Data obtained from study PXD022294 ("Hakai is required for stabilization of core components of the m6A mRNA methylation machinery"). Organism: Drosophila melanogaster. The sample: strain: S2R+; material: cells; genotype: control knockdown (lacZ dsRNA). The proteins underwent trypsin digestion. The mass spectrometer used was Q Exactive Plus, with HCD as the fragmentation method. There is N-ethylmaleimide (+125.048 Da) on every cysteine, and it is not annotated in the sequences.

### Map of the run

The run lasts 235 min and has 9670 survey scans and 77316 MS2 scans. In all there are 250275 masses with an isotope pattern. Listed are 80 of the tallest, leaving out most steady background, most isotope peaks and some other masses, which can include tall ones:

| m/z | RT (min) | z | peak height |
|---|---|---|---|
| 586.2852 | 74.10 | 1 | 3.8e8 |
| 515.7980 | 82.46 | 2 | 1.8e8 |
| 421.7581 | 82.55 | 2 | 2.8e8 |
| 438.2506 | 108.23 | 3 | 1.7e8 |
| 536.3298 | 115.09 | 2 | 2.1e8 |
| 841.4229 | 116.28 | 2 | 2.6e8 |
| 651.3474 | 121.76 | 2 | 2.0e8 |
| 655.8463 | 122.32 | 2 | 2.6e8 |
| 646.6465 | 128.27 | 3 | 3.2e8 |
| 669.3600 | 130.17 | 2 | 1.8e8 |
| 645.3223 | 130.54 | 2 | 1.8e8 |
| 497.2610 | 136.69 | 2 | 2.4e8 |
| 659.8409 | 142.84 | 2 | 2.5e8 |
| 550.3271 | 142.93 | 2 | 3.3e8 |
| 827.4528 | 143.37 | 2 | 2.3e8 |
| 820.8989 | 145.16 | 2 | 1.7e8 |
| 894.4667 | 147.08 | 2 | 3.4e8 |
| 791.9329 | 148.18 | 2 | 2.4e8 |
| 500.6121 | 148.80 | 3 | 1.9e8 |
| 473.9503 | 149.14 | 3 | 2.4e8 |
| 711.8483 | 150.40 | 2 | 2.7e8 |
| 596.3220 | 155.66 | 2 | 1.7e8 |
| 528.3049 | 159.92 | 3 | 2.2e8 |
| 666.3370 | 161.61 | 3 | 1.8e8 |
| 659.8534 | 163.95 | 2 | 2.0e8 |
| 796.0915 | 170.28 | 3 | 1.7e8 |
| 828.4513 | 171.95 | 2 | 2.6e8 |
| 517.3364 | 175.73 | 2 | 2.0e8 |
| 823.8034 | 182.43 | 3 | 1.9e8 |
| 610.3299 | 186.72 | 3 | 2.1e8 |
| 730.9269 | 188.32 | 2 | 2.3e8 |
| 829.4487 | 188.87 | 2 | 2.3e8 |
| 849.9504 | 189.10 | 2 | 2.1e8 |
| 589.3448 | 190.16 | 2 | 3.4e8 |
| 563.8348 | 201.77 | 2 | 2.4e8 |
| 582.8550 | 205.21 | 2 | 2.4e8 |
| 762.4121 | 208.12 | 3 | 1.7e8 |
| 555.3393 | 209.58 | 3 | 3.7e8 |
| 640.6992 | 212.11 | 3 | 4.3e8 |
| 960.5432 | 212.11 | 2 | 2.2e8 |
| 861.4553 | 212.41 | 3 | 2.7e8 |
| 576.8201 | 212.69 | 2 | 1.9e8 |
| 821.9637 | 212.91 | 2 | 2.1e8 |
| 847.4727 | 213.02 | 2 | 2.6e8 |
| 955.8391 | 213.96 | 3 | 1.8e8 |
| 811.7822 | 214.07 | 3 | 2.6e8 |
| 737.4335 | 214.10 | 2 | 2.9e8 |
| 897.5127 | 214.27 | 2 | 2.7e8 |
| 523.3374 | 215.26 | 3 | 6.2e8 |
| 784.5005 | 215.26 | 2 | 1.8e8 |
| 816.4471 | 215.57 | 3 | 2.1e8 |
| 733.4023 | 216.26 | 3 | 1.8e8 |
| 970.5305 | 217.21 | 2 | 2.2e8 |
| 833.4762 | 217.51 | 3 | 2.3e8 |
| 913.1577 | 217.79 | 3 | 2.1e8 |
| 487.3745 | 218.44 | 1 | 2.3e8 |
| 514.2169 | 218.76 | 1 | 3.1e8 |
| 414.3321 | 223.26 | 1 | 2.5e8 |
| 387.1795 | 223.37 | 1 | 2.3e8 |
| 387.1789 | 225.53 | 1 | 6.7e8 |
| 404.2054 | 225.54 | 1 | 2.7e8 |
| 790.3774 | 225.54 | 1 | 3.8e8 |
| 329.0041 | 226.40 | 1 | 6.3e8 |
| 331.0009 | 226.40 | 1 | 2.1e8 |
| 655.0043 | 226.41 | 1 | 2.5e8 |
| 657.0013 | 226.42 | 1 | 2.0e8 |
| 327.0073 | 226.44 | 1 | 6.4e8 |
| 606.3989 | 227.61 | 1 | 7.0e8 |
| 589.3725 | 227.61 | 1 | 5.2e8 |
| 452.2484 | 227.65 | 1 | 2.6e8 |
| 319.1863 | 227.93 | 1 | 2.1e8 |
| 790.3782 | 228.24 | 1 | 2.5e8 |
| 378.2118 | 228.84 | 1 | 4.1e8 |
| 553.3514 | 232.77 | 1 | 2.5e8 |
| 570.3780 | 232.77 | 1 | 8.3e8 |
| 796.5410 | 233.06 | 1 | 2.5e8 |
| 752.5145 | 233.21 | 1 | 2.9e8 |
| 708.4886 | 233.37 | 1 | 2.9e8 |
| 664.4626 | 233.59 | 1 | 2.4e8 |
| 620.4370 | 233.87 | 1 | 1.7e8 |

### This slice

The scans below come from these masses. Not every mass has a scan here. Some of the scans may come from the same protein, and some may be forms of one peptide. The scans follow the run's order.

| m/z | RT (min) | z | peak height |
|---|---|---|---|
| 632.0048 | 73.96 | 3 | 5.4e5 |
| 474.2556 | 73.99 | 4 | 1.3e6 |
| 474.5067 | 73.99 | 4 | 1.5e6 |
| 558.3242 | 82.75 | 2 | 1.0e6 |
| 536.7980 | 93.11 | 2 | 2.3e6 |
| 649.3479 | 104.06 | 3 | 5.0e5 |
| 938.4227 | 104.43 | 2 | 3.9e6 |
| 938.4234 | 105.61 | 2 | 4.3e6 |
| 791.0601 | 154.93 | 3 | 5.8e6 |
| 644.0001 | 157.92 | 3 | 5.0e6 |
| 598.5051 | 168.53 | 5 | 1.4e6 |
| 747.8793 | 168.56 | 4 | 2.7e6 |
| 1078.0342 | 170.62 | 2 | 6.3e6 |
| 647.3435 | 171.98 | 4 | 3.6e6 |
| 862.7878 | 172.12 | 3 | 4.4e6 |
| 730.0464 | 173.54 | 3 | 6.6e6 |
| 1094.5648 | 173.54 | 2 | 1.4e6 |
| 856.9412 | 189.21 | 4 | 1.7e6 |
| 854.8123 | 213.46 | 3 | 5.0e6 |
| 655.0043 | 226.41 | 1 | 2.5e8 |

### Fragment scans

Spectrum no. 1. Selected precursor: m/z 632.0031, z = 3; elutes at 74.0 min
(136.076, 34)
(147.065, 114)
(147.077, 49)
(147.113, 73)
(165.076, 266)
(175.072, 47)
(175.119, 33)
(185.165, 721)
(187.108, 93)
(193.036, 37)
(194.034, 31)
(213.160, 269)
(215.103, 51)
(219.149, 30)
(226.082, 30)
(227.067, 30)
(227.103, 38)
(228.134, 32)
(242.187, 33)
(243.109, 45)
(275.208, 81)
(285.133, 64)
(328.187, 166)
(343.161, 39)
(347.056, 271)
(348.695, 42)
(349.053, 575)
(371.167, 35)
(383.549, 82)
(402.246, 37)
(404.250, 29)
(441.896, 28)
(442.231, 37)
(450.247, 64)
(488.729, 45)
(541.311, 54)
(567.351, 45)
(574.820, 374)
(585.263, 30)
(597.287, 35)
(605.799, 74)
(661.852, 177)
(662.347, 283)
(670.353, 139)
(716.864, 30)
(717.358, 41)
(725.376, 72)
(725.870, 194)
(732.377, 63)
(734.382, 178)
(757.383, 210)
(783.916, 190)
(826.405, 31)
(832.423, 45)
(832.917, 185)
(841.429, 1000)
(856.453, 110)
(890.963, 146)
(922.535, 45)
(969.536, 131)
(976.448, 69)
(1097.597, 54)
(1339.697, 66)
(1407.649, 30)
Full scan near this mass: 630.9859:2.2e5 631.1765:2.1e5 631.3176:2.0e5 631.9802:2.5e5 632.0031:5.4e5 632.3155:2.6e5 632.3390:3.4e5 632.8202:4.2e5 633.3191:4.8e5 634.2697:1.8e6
Labelled peaks: 147.113 -> y1 +K, 275.208 -> y2 +K, 404.250 -> y3 +E, 541.311 -> y4 +H, 670.353 -> y5 +E, 757.383 -> y6 +S, 856.453 -> y7 +V, 969.536 -> y8 +L, 1097.597 -> y9 +Q, 1339.697 -> y11 +NQ, 734.382 -> y12²⁺ +Q, 783.916 -> y13²⁺ +V, 841.429 -> y14²⁺ +D, 890.963 -> y15²⁺ +V, 213.160 -> b2 +LV, 328.187 -> b3 +D, 725.376 -> y12-H2O²⁺, 725.870 -> y12-NH3²⁺, 832.423 -> y14-H2O²⁺, 832.917 -> y14-NH3²⁺, 185.165 -> a2, 187.108 -> internal-VS, 215.103 -> internal-VD, 228.134 -> internal-VQ, 243.109 -> internal-QN, 343.161 -> internal-DVQ, 371.167 -> internal-QNQ, 442.231 -> internal-VDVQ
Top candidate: LVDVQNQQLVSEHEKK (prob. 99%)

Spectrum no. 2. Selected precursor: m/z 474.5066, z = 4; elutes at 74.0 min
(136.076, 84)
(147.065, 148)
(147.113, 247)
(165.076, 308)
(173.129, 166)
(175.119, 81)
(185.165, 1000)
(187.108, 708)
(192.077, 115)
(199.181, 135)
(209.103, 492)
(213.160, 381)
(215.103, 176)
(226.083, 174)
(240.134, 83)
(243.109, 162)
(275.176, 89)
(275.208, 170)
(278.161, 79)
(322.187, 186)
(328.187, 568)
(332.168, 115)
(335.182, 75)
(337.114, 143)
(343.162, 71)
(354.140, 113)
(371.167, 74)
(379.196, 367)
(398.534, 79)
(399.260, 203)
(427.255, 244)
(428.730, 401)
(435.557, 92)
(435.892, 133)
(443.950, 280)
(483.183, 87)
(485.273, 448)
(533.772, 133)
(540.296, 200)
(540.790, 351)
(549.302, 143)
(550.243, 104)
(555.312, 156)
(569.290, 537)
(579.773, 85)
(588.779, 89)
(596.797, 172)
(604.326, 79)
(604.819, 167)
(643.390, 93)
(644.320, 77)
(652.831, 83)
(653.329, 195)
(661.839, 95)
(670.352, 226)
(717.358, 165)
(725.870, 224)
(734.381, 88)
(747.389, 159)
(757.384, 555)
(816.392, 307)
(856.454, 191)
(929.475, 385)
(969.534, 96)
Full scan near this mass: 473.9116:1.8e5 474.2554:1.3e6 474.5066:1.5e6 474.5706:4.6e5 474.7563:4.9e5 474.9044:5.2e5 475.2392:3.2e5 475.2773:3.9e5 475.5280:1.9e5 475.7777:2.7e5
Labelled peaks: 147.113 -> y1 +K, 275.208 -> y2 +K, 670.352 -> y5 +EHE, 757.384 -> y6 +S, 379.196 -> y6²⁺, 856.454 -> y7 +V, 428.730 -> y7²⁺, 969.534 -> y8 +L, 485.273 -> y8²⁺, 549.302 -> y9²⁺ +Q, 734.381 -> y12²⁺ +QNQ, 213.160 -> b2 +LV, 328.187 -> b3 +D, 427.255 -> b4 +V, 555.312 -> b5 +Q, 653.329 -> y5-NH3, 540.296 -> y9-H2O²⁺, 540.790 -> y9-NH3²⁺, 604.326 -> y10-H2O²⁺, 604.819 -> y10-NH3²⁺, 661.839 -> y11-NH3²⁺, 725.870 -> y12-NH3²⁺, 185.165 -> a2, 399.260 -> a4, 187.108 -> internal-VS, 215.103 -> internal-VD, 243.109 -> internal-QN, 343.162 -> internal-DVQ, 354.140 -> internal-SEH, 371.167 -> internal-QNQ, 483.183 -> internal-SEHE
Top candidate: LVDVQNQQLVSEHEKK selected as M+1 (prob. 99%)

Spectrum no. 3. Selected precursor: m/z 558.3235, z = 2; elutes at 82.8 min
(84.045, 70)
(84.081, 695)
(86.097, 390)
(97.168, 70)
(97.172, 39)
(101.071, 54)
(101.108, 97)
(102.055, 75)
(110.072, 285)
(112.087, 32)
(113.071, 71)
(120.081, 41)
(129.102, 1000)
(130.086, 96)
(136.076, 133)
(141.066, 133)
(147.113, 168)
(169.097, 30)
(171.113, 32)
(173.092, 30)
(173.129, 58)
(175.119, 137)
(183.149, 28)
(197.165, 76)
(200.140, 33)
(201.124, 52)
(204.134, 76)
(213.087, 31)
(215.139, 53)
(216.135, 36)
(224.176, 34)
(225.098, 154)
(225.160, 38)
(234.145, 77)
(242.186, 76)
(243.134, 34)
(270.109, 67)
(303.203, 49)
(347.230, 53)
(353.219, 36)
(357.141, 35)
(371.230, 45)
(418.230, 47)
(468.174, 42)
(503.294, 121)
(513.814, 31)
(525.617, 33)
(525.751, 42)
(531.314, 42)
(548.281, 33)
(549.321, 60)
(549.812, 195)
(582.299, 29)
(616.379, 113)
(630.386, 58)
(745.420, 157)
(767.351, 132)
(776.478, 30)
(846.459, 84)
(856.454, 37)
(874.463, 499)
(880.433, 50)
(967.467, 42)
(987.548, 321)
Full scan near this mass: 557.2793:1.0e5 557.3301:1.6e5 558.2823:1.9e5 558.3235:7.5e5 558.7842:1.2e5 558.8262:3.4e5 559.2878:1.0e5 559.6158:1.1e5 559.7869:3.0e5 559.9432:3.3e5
Labelled peaks: 175.119 -> y1 +R, 503.294 -> y4 +SQL, 616.379 -> y5 +L, 745.420 -> y6 +E, 874.463 -> y7 +E, 987.548 -> y8 +L, 242.186 -> b2 +KL, 371.230 -> b3 +E, 856.454 -> y7-H2O, 224.176 -> b2-H2O, 225.160 -> b2-NH3, 353.219 -> b3-H2O, 101.108 -> a1, 549.321 -> precursor-H2O²⁺, 549.812 -> precursor-NH3²⁺, 84.045 -> imm. E-H2O, 84.081 -> imm. K-NH3, 86.097 -> imm. L/I, 101.071 -> imm. Q, 102.055 -> imm. E, 112.087 -> imm. R-NH3
Top candidate: KLEELSQLR (prob. 99%)

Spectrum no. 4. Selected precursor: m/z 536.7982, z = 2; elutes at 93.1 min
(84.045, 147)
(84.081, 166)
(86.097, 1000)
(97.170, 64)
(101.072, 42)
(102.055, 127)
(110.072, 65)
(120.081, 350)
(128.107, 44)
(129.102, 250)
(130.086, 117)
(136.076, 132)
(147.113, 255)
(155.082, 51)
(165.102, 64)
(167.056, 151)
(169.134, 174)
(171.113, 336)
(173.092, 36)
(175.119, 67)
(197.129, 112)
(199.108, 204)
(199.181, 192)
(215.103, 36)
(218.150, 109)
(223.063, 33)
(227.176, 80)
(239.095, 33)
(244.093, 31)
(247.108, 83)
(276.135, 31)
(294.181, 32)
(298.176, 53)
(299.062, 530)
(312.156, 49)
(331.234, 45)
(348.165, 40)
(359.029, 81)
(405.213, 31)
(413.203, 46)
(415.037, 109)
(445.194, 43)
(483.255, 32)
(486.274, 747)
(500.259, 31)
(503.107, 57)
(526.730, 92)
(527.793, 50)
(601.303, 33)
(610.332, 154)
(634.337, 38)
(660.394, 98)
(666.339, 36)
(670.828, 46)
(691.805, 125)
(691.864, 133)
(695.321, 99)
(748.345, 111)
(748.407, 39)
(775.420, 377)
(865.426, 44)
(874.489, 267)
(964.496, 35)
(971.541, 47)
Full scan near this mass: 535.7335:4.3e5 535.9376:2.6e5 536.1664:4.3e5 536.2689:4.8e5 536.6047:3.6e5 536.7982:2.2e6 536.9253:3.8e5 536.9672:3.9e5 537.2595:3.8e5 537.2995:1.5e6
Labelled peaks: 147.113 -> y1 +K, 218.150 -> y2 +A, 331.234 -> y3 +L, 660.394 -> y6 +SEL, 775.420 -> y7 +D, 874.489 -> y8 +V, 971.541 -> y9 +P, 486.274 -> y9²⁺, 199.108 -> b2 +TP, 298.176 -> b3 +V, 413.203 -> b4 +D, 129.102 -> y1-H2O, 130.086 -> y1-NH3, 171.113 -> a2, 527.793 -> precursor-H2O²⁺, 169.134 -> internal-PV-CO, 197.129 -> internal-PV, 199.181 -> internal-LL-CO, 215.103 -> internal-VD, 227.176 -> internal-LL, 312.156 -> internal-PVD, 445.194 -> internal-DSEL, 84.045 -> imm. E-H2O, 84.081 -> imm. K-NH3, 86.097 -> imm. L/I, 102.055 -> imm. E
Top candidate: TPVDSELLAK (prob. 99%)

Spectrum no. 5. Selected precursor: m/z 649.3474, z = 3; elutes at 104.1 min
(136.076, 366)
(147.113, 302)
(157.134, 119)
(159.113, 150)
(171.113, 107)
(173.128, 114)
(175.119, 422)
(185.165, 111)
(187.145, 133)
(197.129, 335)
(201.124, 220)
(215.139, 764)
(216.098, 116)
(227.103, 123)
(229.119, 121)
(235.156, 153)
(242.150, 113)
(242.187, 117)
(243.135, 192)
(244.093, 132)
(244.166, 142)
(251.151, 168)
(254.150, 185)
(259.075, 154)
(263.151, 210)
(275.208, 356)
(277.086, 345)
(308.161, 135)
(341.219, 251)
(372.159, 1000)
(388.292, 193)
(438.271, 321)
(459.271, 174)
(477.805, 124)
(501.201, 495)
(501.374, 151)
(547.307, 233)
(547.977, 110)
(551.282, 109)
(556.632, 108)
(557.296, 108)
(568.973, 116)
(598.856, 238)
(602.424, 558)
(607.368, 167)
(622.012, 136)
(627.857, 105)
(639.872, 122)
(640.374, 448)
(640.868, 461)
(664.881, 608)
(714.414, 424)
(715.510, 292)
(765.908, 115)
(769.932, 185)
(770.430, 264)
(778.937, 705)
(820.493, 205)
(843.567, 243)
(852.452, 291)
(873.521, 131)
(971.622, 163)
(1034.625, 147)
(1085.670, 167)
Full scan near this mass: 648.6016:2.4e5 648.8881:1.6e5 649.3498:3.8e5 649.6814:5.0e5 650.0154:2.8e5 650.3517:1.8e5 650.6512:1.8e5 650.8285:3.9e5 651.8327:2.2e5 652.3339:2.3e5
Labelled peaks: 147.113 -> y1 +K, 275.208 -> y2 +K, 388.292 -> y3 +I, 501.374 -> y4 +I, 602.424 -> y5 +T, 715.510 -> y6 +I, 843.567 -> y7 +Q, 971.622 -> y8 +Q, 1085.670 -> y9 +N, 607.368 -> y10²⁺ +Q, 664.881 -> y11²⁺ +D, 714.414 -> y12²⁺ +V, 778.937 -> y13²⁺ +E, 852.452 -> y14²⁺ +M(ox), 243.135 -> b2 +EL, 477.805 -> y8-NH3²⁺, 598.856 -> y10-NH3²⁺, 769.932 -> y13-H2O²⁺, 770.430 -> y13-NH3²⁺, 372.159 -> b3-H2O, 501.201 -> b4-H2O, 215.139 -> a2, 201.124 -> internal-EV-CO, 216.098 -> internal-DQ-CO, 229.119 -> internal-EV, 242.150 -> internal-QI, 242.187 -> internal-IK, 244.093 -> internal-DQ, 259.075 -> internal-M(ox)E-H2O, 277.086 -> internal-M(ox)E
Top candidate: ELM(ox)EVDQNQQITIIKK (prob. 99%)

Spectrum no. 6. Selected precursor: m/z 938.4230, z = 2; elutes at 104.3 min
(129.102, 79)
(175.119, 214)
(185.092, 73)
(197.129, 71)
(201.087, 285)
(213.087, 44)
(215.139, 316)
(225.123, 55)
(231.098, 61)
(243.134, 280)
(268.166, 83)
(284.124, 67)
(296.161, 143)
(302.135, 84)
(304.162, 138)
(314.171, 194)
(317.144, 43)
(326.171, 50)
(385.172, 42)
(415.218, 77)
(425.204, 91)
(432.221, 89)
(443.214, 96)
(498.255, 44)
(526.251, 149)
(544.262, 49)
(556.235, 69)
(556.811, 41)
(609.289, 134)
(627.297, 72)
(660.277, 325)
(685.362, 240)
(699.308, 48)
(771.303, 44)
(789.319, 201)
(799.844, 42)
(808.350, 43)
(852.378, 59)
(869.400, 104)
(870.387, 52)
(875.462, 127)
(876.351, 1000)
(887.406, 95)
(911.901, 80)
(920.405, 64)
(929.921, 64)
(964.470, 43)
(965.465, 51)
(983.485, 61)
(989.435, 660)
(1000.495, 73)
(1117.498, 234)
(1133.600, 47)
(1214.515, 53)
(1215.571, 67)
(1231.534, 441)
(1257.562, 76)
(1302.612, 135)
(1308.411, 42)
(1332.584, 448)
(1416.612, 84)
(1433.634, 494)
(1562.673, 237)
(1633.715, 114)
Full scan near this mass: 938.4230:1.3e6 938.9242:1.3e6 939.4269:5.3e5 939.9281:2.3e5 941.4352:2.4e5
Labelled peaks: 175.119 -> y1 +R, 304.162 -> y2 +E, 432.221 -> y3 +Q, 660.277 -> y4 +C, 789.319 -> y5 +E, 876.351 -> y6 +S, 989.435 -> y7 +L, 1117.498 -> y8 +Q, 1231.534 -> y9 +N, 1332.584 -> y10 +T, 1433.634 -> y11 +T, 1562.673 -> y12 +E, 1633.715 -> y13 +A, 243.134 -> b2 +EL, 314.171 -> b3 +A, 443.214 -> b4 +E, 544.262 -> b5 +T, 887.406 -> b8 +TNQ, 1000.495 -> b9 +L, 771.303 -> y5-H2O, 1214.515 -> y9-NH3, 1416.612 -> y11-NH3, 808.350 -> y13-H2O²⁺, 225.123 -> b2-H2O, 296.161 -> b3-H2O, 425.204 -> b4-H2O, 526.251 -> b5-H2O, 627.297 -> b6-H2O, 869.400 -> b8-H2O, 870.387 -> b8-NH3, 215.139 -> a2, 415.218 -> a4, 201.087 -> internal-AE, 213.087 -> internal-ET-H2O, 231.098 -> internal-ET, 284.124 -> internal-AET-H2O, 302.135 -> internal-AET, 317.144 -> internal-TTN
Top candidate: ELAETTNQLSECQER (prob. 99%)

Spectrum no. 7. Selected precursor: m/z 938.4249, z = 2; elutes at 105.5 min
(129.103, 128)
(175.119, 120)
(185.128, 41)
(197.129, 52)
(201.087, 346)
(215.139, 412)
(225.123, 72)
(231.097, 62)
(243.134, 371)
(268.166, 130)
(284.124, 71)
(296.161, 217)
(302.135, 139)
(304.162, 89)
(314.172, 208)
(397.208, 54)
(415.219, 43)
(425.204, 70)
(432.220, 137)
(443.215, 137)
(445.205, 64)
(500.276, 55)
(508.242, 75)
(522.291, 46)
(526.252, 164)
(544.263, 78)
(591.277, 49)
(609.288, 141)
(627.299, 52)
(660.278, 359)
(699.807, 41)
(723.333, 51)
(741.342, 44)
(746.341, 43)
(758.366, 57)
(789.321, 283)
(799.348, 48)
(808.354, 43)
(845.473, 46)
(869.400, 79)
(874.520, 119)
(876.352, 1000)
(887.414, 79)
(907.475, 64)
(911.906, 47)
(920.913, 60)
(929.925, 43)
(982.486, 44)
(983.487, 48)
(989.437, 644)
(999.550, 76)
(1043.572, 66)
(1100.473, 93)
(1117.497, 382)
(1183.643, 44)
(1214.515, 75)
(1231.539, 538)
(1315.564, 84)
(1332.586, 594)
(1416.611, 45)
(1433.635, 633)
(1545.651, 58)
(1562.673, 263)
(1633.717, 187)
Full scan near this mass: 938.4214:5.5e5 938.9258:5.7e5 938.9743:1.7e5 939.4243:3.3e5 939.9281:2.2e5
Same precursor as scan 6. The peaks in common include scan 6's y6, y7, y8, y9, y10, y11, y12 and y13.
Labelled peaks: 175.119 -> y1 +R, 304.162 -> y2 +E, 432.220 -> y3 +Q, 660.278 -> y4 +C, 789.321 -> y5 +E, 876.352 -> y6 +S, 989.437 -> y7 +L, 1117.497 -> y8 +Q, 1231.539 -> y9 +N, 1332.586 -> y10 +T, 1433.635 -> y11 +T, 1562.673 -> y12 +E, 1633.717 -> y13 +A, 243.134 -> b2 +EL, 314.172 -> b3 +A, 443.215 -> b4 +E, 544.263 -> b5 +T, 887.414 -> b8 +TNQ, 1100.473 -> y8-NH3, 1214.515 -> y9-NH3, 1315.564 -> y10-NH3, 1416.611 -> y11-NH3, 1545.651 -> y12-NH3, 808.354 -> y13-H2O²⁺, 225.123 -> b2-H2O, 296.161 -> b3-H2O, 425.204 -> b4-H2O, 526.252 -> b5-H2O, 627.299 -> b6-H2O, 741.342 -> b7-H2O, 869.400 -> b8-H2O, 982.486 -> b9-H2O, 215.139 -> a2, 415.219 -> a4, 185.128 -> internal-LA, 201.087 -> internal-AE, 231.097 -> internal-ET, 284.124 -> internal-AET-H2O, 302.135 -> internal-AET, 445.205 -> internal-TTNQ, 983.487 -> b9-H2O iso1
Top candidate: ELAETTNQLSECQER (prob. 99%)

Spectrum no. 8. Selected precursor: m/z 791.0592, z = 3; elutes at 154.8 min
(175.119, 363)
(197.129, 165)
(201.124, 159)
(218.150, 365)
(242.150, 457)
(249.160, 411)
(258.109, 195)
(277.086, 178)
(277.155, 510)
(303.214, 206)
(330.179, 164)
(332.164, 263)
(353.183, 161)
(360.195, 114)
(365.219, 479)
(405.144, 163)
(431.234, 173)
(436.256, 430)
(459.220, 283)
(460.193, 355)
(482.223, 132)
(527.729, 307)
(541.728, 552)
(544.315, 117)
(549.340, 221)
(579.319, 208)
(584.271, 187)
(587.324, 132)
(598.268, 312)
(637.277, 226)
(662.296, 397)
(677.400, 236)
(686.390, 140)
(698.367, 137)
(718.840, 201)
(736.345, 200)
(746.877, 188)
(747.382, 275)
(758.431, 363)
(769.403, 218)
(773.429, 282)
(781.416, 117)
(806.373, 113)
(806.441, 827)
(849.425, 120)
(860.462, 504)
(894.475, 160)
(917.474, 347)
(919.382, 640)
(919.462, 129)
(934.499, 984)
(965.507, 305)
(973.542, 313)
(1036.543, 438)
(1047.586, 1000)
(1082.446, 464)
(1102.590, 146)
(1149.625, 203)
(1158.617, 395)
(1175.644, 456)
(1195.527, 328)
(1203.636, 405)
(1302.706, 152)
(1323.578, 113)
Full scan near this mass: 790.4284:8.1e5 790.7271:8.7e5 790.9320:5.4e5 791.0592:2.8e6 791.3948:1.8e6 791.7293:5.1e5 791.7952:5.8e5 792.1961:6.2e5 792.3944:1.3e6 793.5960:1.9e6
Labelled peaks: 218.150 -> y2 +AK, 365.219 -> y3 +F, 436.256 -> y4 +A, 549.340 -> y5 +L, 677.400 -> y6 +Q, 806.441 -> y7 +E, 934.499 -> y8 +Q, 1047.586 -> y9 +L, 1175.644 -> y10 +Q, 919.462 -> y15²⁺, 277.086 -> b2 +M(ox)E, 405.144 -> b3 +Q, 919.382 -> b7, 460.193 -> b7²⁺, 1082.446 -> b8 +Y, 541.728 -> b8²⁺, 1195.527 -> b9 +L, 598.268 -> b9²⁺, 1323.578 -> b10 +Q, 662.296 -> b10²⁺, 718.840 -> b11²⁺ +L, 201.124 -> y2-NH3, 917.474 -> y8-NH3, 1158.617 -> y10-NH3, 579.319 -> y10-H2O²⁺, 242.150 -> internal-LQ, 249.160 -> internal-YL-CO, 258.109 -> internal-EQ, 277.155 -> internal-YL
Top candidate: M(ox)EQKEQEYLQLQEQLAFAK selected as M+1 (prob. 99%)

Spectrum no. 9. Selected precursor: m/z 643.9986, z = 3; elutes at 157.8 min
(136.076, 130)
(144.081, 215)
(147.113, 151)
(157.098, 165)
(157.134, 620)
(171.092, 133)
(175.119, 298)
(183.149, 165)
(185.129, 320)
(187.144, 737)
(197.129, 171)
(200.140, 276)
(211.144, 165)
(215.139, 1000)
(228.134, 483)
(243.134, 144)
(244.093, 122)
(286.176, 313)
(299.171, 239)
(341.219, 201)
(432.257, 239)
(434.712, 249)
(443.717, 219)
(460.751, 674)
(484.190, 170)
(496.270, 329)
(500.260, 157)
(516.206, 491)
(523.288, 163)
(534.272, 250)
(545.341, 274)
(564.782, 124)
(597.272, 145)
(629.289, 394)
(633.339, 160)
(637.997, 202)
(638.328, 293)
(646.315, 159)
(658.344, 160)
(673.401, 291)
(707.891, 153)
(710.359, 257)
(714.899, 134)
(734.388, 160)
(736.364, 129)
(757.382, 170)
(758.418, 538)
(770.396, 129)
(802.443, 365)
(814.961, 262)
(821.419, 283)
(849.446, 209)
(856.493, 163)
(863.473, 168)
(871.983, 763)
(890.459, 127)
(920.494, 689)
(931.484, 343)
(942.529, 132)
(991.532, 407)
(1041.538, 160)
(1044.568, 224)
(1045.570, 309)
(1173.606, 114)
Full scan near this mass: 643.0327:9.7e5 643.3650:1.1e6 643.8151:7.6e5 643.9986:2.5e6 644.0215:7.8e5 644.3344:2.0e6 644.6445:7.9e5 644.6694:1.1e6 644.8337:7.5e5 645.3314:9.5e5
Labelled peaks: 175.119 -> y1 +R, 432.257 -> y4 +SAV, 545.341 -> y5 +L, 673.401 -> y6 +Q, 802.443 -> y7 +E, 931.484 -> y8 +E, 1044.568 -> y9 +L, 1173.606 -> y10 +E, 516.206 -> b4, 629.289 -> b5 +L, 757.382 -> b6 +K, 443.717 -> b7²⁺ +E, 500.260 -> b8²⁺ +L, 564.782 -> b9²⁺ +E, 821.419 -> y14-NH3²⁺, 434.712 -> b7-H2O²⁺, 637.997 -> precursor-H2O³⁺, 638.328 -> precursor-NH3³⁺
Top candidate: RDEDLKELEEQLSAVR (prob. 99%)

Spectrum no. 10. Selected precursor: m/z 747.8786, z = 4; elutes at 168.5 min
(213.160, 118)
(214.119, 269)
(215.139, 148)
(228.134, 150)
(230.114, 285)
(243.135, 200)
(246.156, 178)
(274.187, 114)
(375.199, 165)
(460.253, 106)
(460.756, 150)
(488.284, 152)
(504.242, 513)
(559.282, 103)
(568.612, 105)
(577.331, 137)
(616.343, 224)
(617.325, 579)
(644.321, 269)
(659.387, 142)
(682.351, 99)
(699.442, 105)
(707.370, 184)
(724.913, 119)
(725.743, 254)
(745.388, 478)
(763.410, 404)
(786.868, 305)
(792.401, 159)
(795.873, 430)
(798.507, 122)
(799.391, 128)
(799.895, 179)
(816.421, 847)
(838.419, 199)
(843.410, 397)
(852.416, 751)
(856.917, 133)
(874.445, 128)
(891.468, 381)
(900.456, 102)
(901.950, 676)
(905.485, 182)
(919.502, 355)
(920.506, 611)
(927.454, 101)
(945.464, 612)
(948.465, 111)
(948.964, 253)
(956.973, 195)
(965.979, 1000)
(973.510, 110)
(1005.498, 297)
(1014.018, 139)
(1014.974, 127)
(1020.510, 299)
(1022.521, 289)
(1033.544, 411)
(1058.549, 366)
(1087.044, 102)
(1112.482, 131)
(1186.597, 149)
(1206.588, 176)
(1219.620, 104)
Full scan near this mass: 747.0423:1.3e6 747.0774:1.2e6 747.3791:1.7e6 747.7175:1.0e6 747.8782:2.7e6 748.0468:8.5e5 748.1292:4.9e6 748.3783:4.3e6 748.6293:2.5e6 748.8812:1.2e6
Labelled peaks: 246.156 -> y2 +AR, 375.199 -> y3 +E, 504.242 -> y4 +E, 617.325 -> y5 +L, 745.388 -> y6 +Q, 816.421 -> y7 +A, 945.464 -> y8 +E, 1058.549 -> y9 +L, 1186.597 -> y10 +Q, 795.873 -> b13²⁺, 852.416 -> b14²⁺ +I, 568.612 -> b14³⁺, 901.950 -> b15²⁺ +V, 965.979 -> b16²⁺ +Q, 644.321 -> b16³⁺, 1022.521 -> b17²⁺ +L, 1087.044 -> b18²⁺ +E, 799.391 -> y7-NH3, 927.454 -> y8-H2O, 786.868 -> b13-H2O²⁺, 843.410 -> b14-H2O²⁺, 956.973 -> b16-H2O²⁺, 213.160 -> internal-IV, 215.139 -> internal-TI, 228.134 -> internal-VQ, 243.135 -> internal-LE
Top candidate: NKLETIEEHHEETIVQLEAQLEEAR (prob. 90%)

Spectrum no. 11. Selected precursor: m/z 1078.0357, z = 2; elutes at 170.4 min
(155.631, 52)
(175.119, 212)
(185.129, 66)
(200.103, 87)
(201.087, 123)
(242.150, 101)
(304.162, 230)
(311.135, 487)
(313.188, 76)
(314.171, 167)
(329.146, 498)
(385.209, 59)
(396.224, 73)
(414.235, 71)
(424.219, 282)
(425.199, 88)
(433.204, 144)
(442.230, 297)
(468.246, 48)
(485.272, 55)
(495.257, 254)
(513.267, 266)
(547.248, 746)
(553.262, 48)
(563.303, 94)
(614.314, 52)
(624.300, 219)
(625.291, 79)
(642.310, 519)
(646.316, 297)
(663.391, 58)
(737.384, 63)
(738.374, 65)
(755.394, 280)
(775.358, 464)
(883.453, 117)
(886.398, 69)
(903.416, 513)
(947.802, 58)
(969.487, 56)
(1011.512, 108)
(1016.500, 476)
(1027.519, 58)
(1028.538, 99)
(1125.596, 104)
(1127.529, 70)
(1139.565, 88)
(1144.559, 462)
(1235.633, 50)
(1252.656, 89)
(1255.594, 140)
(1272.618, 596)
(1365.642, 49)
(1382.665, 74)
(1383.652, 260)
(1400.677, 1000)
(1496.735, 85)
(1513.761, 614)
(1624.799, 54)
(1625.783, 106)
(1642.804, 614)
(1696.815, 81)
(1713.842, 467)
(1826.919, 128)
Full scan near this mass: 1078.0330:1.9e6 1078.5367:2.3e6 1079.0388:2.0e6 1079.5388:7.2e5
Labelled peaks: 175.119 -> y1 +R, 304.162 -> y2 +E, 433.204 -> y3 +E, 547.248 -> y4 +N, 646.316 -> y5 +V, 775.358 -> y6 +E, 903.416 -> y7 +Q, 1016.500 -> y8 +L, 1144.559 -> y9 +Q, 1272.618 -> y10 +Q, 1400.677 -> y11 +Q, 1513.761 -> y12 +I, 1642.804 -> y13 +E, 1713.842 -> y14 +A, 1826.919 -> y15 +L, 201.087 -> b2 +EA, 329.146 -> b3 +Q, 442.230 -> b4 +L, 513.267 -> b5 +A, 642.310 -> b6 +E, 755.394 -> b7 +I, 883.453 -> b8 +Q, 1011.512 -> b9 +Q, 1139.565 -> b10 +Q, 1252.656 -> b11 +L, 886.398 -> y7-NH3, 1127.529 -> y9-NH3, 1255.594 -> y10-NH3, 1382.665 -> y11-H2O, 1383.652 -> y11-NH3, 1496.735 -> y12-NH3, 1624.799 -> y13-H2O, 1625.783 -> y13-NH3, 1696.815 -> y14-NH3, 969.487 -> y16-NH3²⁺, 311.135 -> b3-H2O, 424.219 -> b4-H2O, 425.199 -> b4-NH3, 495.257 -> b5-H2O, 624.300 -> b6-H2O, 737.384 -> b7-H2O, 738.374 -> b7-NH3, 1235.633 -> b11-NH3, 414.235 -> a4, 485.272 -> a5, 614.314 -> a6, 185.129 -> internal-LA, 200.103 -> internal-AQ, 242.150 -> internal-QL, 313.188 -> internal-AQL, 314.171 -> internal-LAE
Top candidate: EAQLAEIQQQLQEVNEER (prob. 99%)

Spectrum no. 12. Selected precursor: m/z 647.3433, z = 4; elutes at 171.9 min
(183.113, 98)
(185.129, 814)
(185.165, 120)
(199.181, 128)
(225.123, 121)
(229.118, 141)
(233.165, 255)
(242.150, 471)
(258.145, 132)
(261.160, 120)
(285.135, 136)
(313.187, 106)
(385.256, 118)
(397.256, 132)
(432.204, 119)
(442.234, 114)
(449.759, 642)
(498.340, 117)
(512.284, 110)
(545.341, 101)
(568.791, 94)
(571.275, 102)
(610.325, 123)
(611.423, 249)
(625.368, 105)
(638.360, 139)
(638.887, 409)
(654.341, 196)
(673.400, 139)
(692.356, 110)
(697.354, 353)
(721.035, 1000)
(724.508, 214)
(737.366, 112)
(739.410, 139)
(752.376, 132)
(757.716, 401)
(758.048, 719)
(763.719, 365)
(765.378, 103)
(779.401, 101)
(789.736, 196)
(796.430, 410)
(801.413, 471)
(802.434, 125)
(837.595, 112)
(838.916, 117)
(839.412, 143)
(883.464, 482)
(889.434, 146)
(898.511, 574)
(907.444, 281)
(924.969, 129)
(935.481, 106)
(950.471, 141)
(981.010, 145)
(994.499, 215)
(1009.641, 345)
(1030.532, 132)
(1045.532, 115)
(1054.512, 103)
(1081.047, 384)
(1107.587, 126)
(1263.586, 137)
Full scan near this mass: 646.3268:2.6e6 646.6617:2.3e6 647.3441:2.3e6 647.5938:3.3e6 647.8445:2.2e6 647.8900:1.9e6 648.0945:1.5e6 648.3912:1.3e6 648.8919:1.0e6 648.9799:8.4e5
Labelled peaks: 545.341 -> y4, 673.400 -> y5 +Q, 898.511 -> y7 +PQ, 449.759 -> y7²⁺, 610.325 -> y10²⁺ +SSF, 802.434 -> y13²⁺ +RLD, 981.010 -> y16²⁺ +IED, 654.341 -> y16³⁺, 1045.532 -> y17²⁺ +E, 697.354 -> y17³⁺, 1081.047 -> y18²⁺ +A, 721.035 -> y18³⁺, 763.719 -> y19³⁺ +Q, 801.413 -> y20³⁺ +L, 185.129 -> b2 +AL, 313.187 -> internal-LQA
Top candidate: ALLQAEIEDRLDSSFPQQKLER (prob. 90%)

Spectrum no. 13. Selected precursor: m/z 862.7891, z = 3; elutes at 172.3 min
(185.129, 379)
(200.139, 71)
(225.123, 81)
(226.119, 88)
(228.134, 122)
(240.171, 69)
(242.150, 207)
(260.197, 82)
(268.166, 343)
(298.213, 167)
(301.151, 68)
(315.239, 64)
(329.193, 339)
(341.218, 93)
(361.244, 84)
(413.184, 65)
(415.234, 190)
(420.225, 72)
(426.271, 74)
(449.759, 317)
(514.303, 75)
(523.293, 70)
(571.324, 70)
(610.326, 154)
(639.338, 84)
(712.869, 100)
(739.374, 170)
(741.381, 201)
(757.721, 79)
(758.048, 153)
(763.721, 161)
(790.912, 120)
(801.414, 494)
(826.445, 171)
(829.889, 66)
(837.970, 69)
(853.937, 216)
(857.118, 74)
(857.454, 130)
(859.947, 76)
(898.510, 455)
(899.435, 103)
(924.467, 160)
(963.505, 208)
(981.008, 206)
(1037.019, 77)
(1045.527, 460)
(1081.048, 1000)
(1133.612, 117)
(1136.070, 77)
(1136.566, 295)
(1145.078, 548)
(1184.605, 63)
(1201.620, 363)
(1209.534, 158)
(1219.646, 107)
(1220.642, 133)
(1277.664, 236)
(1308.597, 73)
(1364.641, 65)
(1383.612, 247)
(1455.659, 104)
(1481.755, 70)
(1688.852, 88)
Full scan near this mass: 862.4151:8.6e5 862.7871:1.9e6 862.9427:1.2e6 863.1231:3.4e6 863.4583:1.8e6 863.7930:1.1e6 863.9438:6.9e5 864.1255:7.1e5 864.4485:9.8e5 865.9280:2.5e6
Same neutral mass as scan 12, at another charge and at about the same time. Shared peaks include scan 12's y7, y7²⁺, y10²⁺, y16²⁺, y17²⁺, y18²⁺, y19³⁺ and y20³⁺.
Labelled peaks: 898.510 -> y7, 449.759 -> y7²⁺, 523.293 -> y8²⁺ +F, 1219.646 -> y10 +SS, 610.326 -> y10²⁺, 859.947 -> y14²⁺, 924.467 -> y15²⁺ +E, 981.008 -> y16²⁺ +I, 1045.527 -> y17²⁺ +E, 1081.048 -> y18²⁺ +A, 1145.078 -> y19²⁺ +Q, 763.721 -> y19³⁺, 1201.620 -> y20²⁺ +L, 801.414 -> y20³⁺, 185.129 -> b2 +AL, 298.213 -> b3 +L, 426.271 -> b4 +Q, 1688.852 -> b15, 1037.019 -> y17-NH3²⁺, 1136.070 -> y19-H2O²⁺, 1136.566 -> y19-NH3²⁺, 857.118 -> precursor-NH3³⁺, 226.119 -> internal-PQ, 242.150 -> internal-LQ, 857.454 -> precursor-NH3³⁺ iso1, 1220.642 -> y10 iso1
Top candidate: ALLQAEIEDRLDSSFPQQKLER (prob. 90%)

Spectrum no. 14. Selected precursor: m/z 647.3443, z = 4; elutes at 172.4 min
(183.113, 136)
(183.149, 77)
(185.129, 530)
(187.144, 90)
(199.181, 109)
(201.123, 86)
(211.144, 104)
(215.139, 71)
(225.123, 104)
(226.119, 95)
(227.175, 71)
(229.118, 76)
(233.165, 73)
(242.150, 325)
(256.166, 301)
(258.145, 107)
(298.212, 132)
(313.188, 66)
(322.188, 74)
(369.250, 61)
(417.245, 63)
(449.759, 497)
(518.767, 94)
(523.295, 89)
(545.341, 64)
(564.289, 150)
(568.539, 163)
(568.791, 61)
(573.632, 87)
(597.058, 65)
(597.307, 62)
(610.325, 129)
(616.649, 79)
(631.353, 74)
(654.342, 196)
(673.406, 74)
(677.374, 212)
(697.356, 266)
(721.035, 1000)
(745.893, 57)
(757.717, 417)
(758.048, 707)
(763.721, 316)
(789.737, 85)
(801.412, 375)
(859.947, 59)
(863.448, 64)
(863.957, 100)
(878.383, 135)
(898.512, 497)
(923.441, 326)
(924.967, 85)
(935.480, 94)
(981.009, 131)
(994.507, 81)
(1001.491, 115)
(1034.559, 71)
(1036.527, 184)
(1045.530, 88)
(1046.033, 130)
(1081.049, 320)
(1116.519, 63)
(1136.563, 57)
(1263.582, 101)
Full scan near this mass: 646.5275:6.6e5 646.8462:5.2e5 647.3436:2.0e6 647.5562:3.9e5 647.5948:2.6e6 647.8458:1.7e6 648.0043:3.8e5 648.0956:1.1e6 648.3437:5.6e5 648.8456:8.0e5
Same neutral mass as scan 13, in a different charge state and at about the same time. Recurring here: scan 13's y8²⁺, y10²⁺, y14²⁺, y16²⁺, y17²⁺, y18²⁺, y19³⁺ and y20³⁺.
Labelled peaks: 417.245 -> y3 +LER, 545.341 -> y4 +K, 673.406 -> y5 +Q, 898.512 -> y7 +PQ, 449.759 -> y7²⁺, 523.295 -> y8²⁺ +F, 610.325 -> y10²⁺ +SS, 859.947 -> y14²⁺, 573.632 -> y14³⁺, 616.649 -> y15³⁺ +E, 981.009 -> y16²⁺ +I, 654.342 -> y16³⁺, 1045.530 -> y17²⁺ +E, 697.356 -> y17³⁺, 1081.049 -> y18²⁺ +A, 721.035 -> y18³⁺, 763.721 -> y19³⁺ +Q, 801.412 -> y20³⁺ +L, 185.129 -> b2 +AL, 298.212 -> b3 +L, 1036.527 -> y17-H2O²⁺, 1136.563 -> y19-NH3²⁺, 199.181 -> internal-LL-CO, 201.123 -> internal-LD-CO, 226.119 -> internal-PQ, 227.175 -> internal-LL, 229.118 -> internal-LD, 242.150 -> internal-LQ, 313.188 -> internal-LQA, 1046.033 -> y17²⁺ iso1
Top candidate: ALLQAEIEDRLDSSFPQQKLER (prob. 99%)

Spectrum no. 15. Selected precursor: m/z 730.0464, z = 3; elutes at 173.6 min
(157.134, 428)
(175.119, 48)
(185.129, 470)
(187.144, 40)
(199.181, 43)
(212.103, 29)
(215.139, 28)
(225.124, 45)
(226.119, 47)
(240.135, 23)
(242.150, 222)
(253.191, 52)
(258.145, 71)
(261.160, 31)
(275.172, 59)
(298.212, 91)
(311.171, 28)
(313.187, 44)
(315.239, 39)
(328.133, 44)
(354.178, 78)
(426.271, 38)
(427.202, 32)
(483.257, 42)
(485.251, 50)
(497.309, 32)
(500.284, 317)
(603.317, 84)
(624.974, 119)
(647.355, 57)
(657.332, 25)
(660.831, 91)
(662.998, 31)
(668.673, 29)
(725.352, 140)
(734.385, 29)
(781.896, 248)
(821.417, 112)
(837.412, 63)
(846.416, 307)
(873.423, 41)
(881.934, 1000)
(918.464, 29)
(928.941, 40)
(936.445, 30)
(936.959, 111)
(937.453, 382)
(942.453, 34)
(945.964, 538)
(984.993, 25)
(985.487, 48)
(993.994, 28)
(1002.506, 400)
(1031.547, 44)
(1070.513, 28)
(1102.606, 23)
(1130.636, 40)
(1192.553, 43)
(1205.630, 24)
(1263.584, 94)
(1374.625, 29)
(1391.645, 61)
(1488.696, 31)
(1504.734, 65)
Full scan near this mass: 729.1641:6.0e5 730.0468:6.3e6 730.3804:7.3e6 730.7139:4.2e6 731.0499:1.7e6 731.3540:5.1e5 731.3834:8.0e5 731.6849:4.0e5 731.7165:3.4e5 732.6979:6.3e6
Relative to scan 12, the neutral mass is about 398.23 Da lighter. The peaks in common include scan 12's b2. Moved by the same mass, divided by the ion's charge: that scan's y5 to 275.172 (y2 here), y7 to 500.284 (y4 here), y13²⁺ to 603.317 (y10²⁺ here), y16²⁺ to 781.896 (y13²⁺ here), y17²⁺ to 846.416 (y14²⁺ here).
Labelled peaks: 275.172 -> y2 +QK, 500.284 -> y4 +PQ, 647.355 -> y5 +F, 734.385 -> y6 +S, 821.417 -> y7 +S, 936.445 -> y8 +D, 1205.630 -> y10 +RL, 603.317 -> y10²⁺, 660.831 -> y11²⁺ +D, 725.352 -> y12²⁺ +E, 781.896 -> y13²⁺ +I, 846.416 -> y14²⁺ +E, 881.934 -> y15²⁺ +A, 945.964 -> y16²⁺ +Q, 1002.506 -> y17²⁺ +L, 668.673 -> y17³⁺, 185.129 -> b2 +AL, 298.212 -> b3 +L, 426.271 -> b4 +Q, 497.309 -> b5 +A, 258.145 -> y2-NH3, 483.257 -> y4-NH3, 837.412 -> y14-H2O²⁺, 873.423 -> y15-NH3²⁺, 936.959 -> y16-H2O²⁺, 937.453 -> y16-NH3²⁺, 993.994 -> y17-NH3²⁺, 157.134 -> a2, 226.119 -> internal-PQ, 242.150 -> internal-LQ, 313.187 -> internal-LQA, 354.178 -> internal-PQQ
Top candidate: ALLQAEIEDRLDSSFPQQK (prob. 99%)

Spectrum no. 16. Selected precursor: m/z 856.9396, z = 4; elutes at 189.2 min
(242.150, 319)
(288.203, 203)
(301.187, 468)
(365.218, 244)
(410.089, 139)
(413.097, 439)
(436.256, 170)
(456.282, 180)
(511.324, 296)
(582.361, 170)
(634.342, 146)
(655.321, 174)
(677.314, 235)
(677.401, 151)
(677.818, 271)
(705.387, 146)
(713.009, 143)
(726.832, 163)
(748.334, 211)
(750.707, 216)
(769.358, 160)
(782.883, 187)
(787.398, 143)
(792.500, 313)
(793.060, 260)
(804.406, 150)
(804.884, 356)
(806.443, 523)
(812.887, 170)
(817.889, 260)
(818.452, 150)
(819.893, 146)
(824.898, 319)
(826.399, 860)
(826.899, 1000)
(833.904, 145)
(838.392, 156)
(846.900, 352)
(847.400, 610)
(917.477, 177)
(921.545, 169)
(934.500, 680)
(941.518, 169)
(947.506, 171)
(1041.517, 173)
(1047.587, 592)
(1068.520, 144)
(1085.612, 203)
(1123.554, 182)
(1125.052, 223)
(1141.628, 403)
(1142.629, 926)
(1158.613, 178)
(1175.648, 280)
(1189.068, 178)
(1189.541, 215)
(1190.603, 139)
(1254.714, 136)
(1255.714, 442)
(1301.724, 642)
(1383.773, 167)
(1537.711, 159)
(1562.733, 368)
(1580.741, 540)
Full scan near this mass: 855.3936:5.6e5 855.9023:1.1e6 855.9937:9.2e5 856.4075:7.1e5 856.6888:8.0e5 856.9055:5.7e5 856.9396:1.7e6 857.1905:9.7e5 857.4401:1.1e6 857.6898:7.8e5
Labelled peaks: 365.218 -> y3 +FAK, 436.256 -> y4 +A, 677.401 -> y6 +QL, 806.443 -> y7 +E, 934.500 -> y8 +Q, 1047.587 -> y9 +L, 1175.648 -> y10 +Q, 1068.520 -> b18²⁺, 1125.052 -> b19²⁺ +L, 793.060 -> b20³⁺ +Q, 917.477 -> y8-NH3, 1158.613 -> y10-NH3
Top candidate: TPVDSELLAKM(ox)EQKEQEYLQLQEQLAFAK selected as M+1 (prob. 90%)

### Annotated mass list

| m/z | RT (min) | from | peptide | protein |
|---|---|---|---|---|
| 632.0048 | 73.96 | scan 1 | LVDVQNQQLVSEHEKK | Gmap |
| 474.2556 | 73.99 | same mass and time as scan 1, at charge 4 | LVDVQNQQLVSEHEKK | Gmap |
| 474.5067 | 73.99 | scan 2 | LVDVQNQQLVSEHEKK selected as M+1 | Gmap |
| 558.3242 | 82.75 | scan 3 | KLEELSQLR | Gmap |
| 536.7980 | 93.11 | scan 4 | TPVDSELLAK | Gmap |
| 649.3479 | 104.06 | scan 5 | ELM(ox)EVDQNQQITIIKK | Gmap |
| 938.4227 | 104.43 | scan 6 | ELAETTNQLSECQER | Gmap |
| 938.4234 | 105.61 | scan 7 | ELAETTNQLSECQER | Gmap |
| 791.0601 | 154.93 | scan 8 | M(ox)EQKEQEYLQLQEQLAFAK selected as M+1 | Gmap |
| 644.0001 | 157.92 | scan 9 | RDEDLKELEEQLSAVR | Gmap |
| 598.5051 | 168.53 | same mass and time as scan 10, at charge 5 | NKLETIEEHHEETIVQLEAQLEEAR | Gmap |
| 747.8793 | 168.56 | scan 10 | NKLETIEEHHEETIVQLEAQLEEAR | Gmap |
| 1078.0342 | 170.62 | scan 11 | EAQLAEIQQQLQEVNEER | Gmap |
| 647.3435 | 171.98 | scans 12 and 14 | ALLQAEIEDRLDSSFPQQKLER | Gmap |
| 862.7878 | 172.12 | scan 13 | ALLQAEIEDRLDSSFPQQKLER | Gmap |
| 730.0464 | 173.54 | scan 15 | ALLQAEIEDRLDSSFPQQK | Gmap |
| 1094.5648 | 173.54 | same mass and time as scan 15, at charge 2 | ALLQAEIEDRLDSSFPQQK | Gmap |
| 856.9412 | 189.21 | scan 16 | TPVDSELLAKM(ox)EQKEQEYLQLQEQLAFAK selected as M+1 | Gmap |
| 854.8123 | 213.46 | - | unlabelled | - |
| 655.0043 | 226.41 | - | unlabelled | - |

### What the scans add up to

- Scans 1, 2, 3, 4, 5, 6, 7, 8, 9, 10, 11, 12, 13, 14, 15 and 16: 12 peptides of Golgi microtubule-associated protein, isoform D (Gmap, A0A4D6K5M0). These scans cover residues 503-524, 543-558, 591-615, 640-668, 698-706, 712-727, 777-807 and 812-829 of its 1401 residues.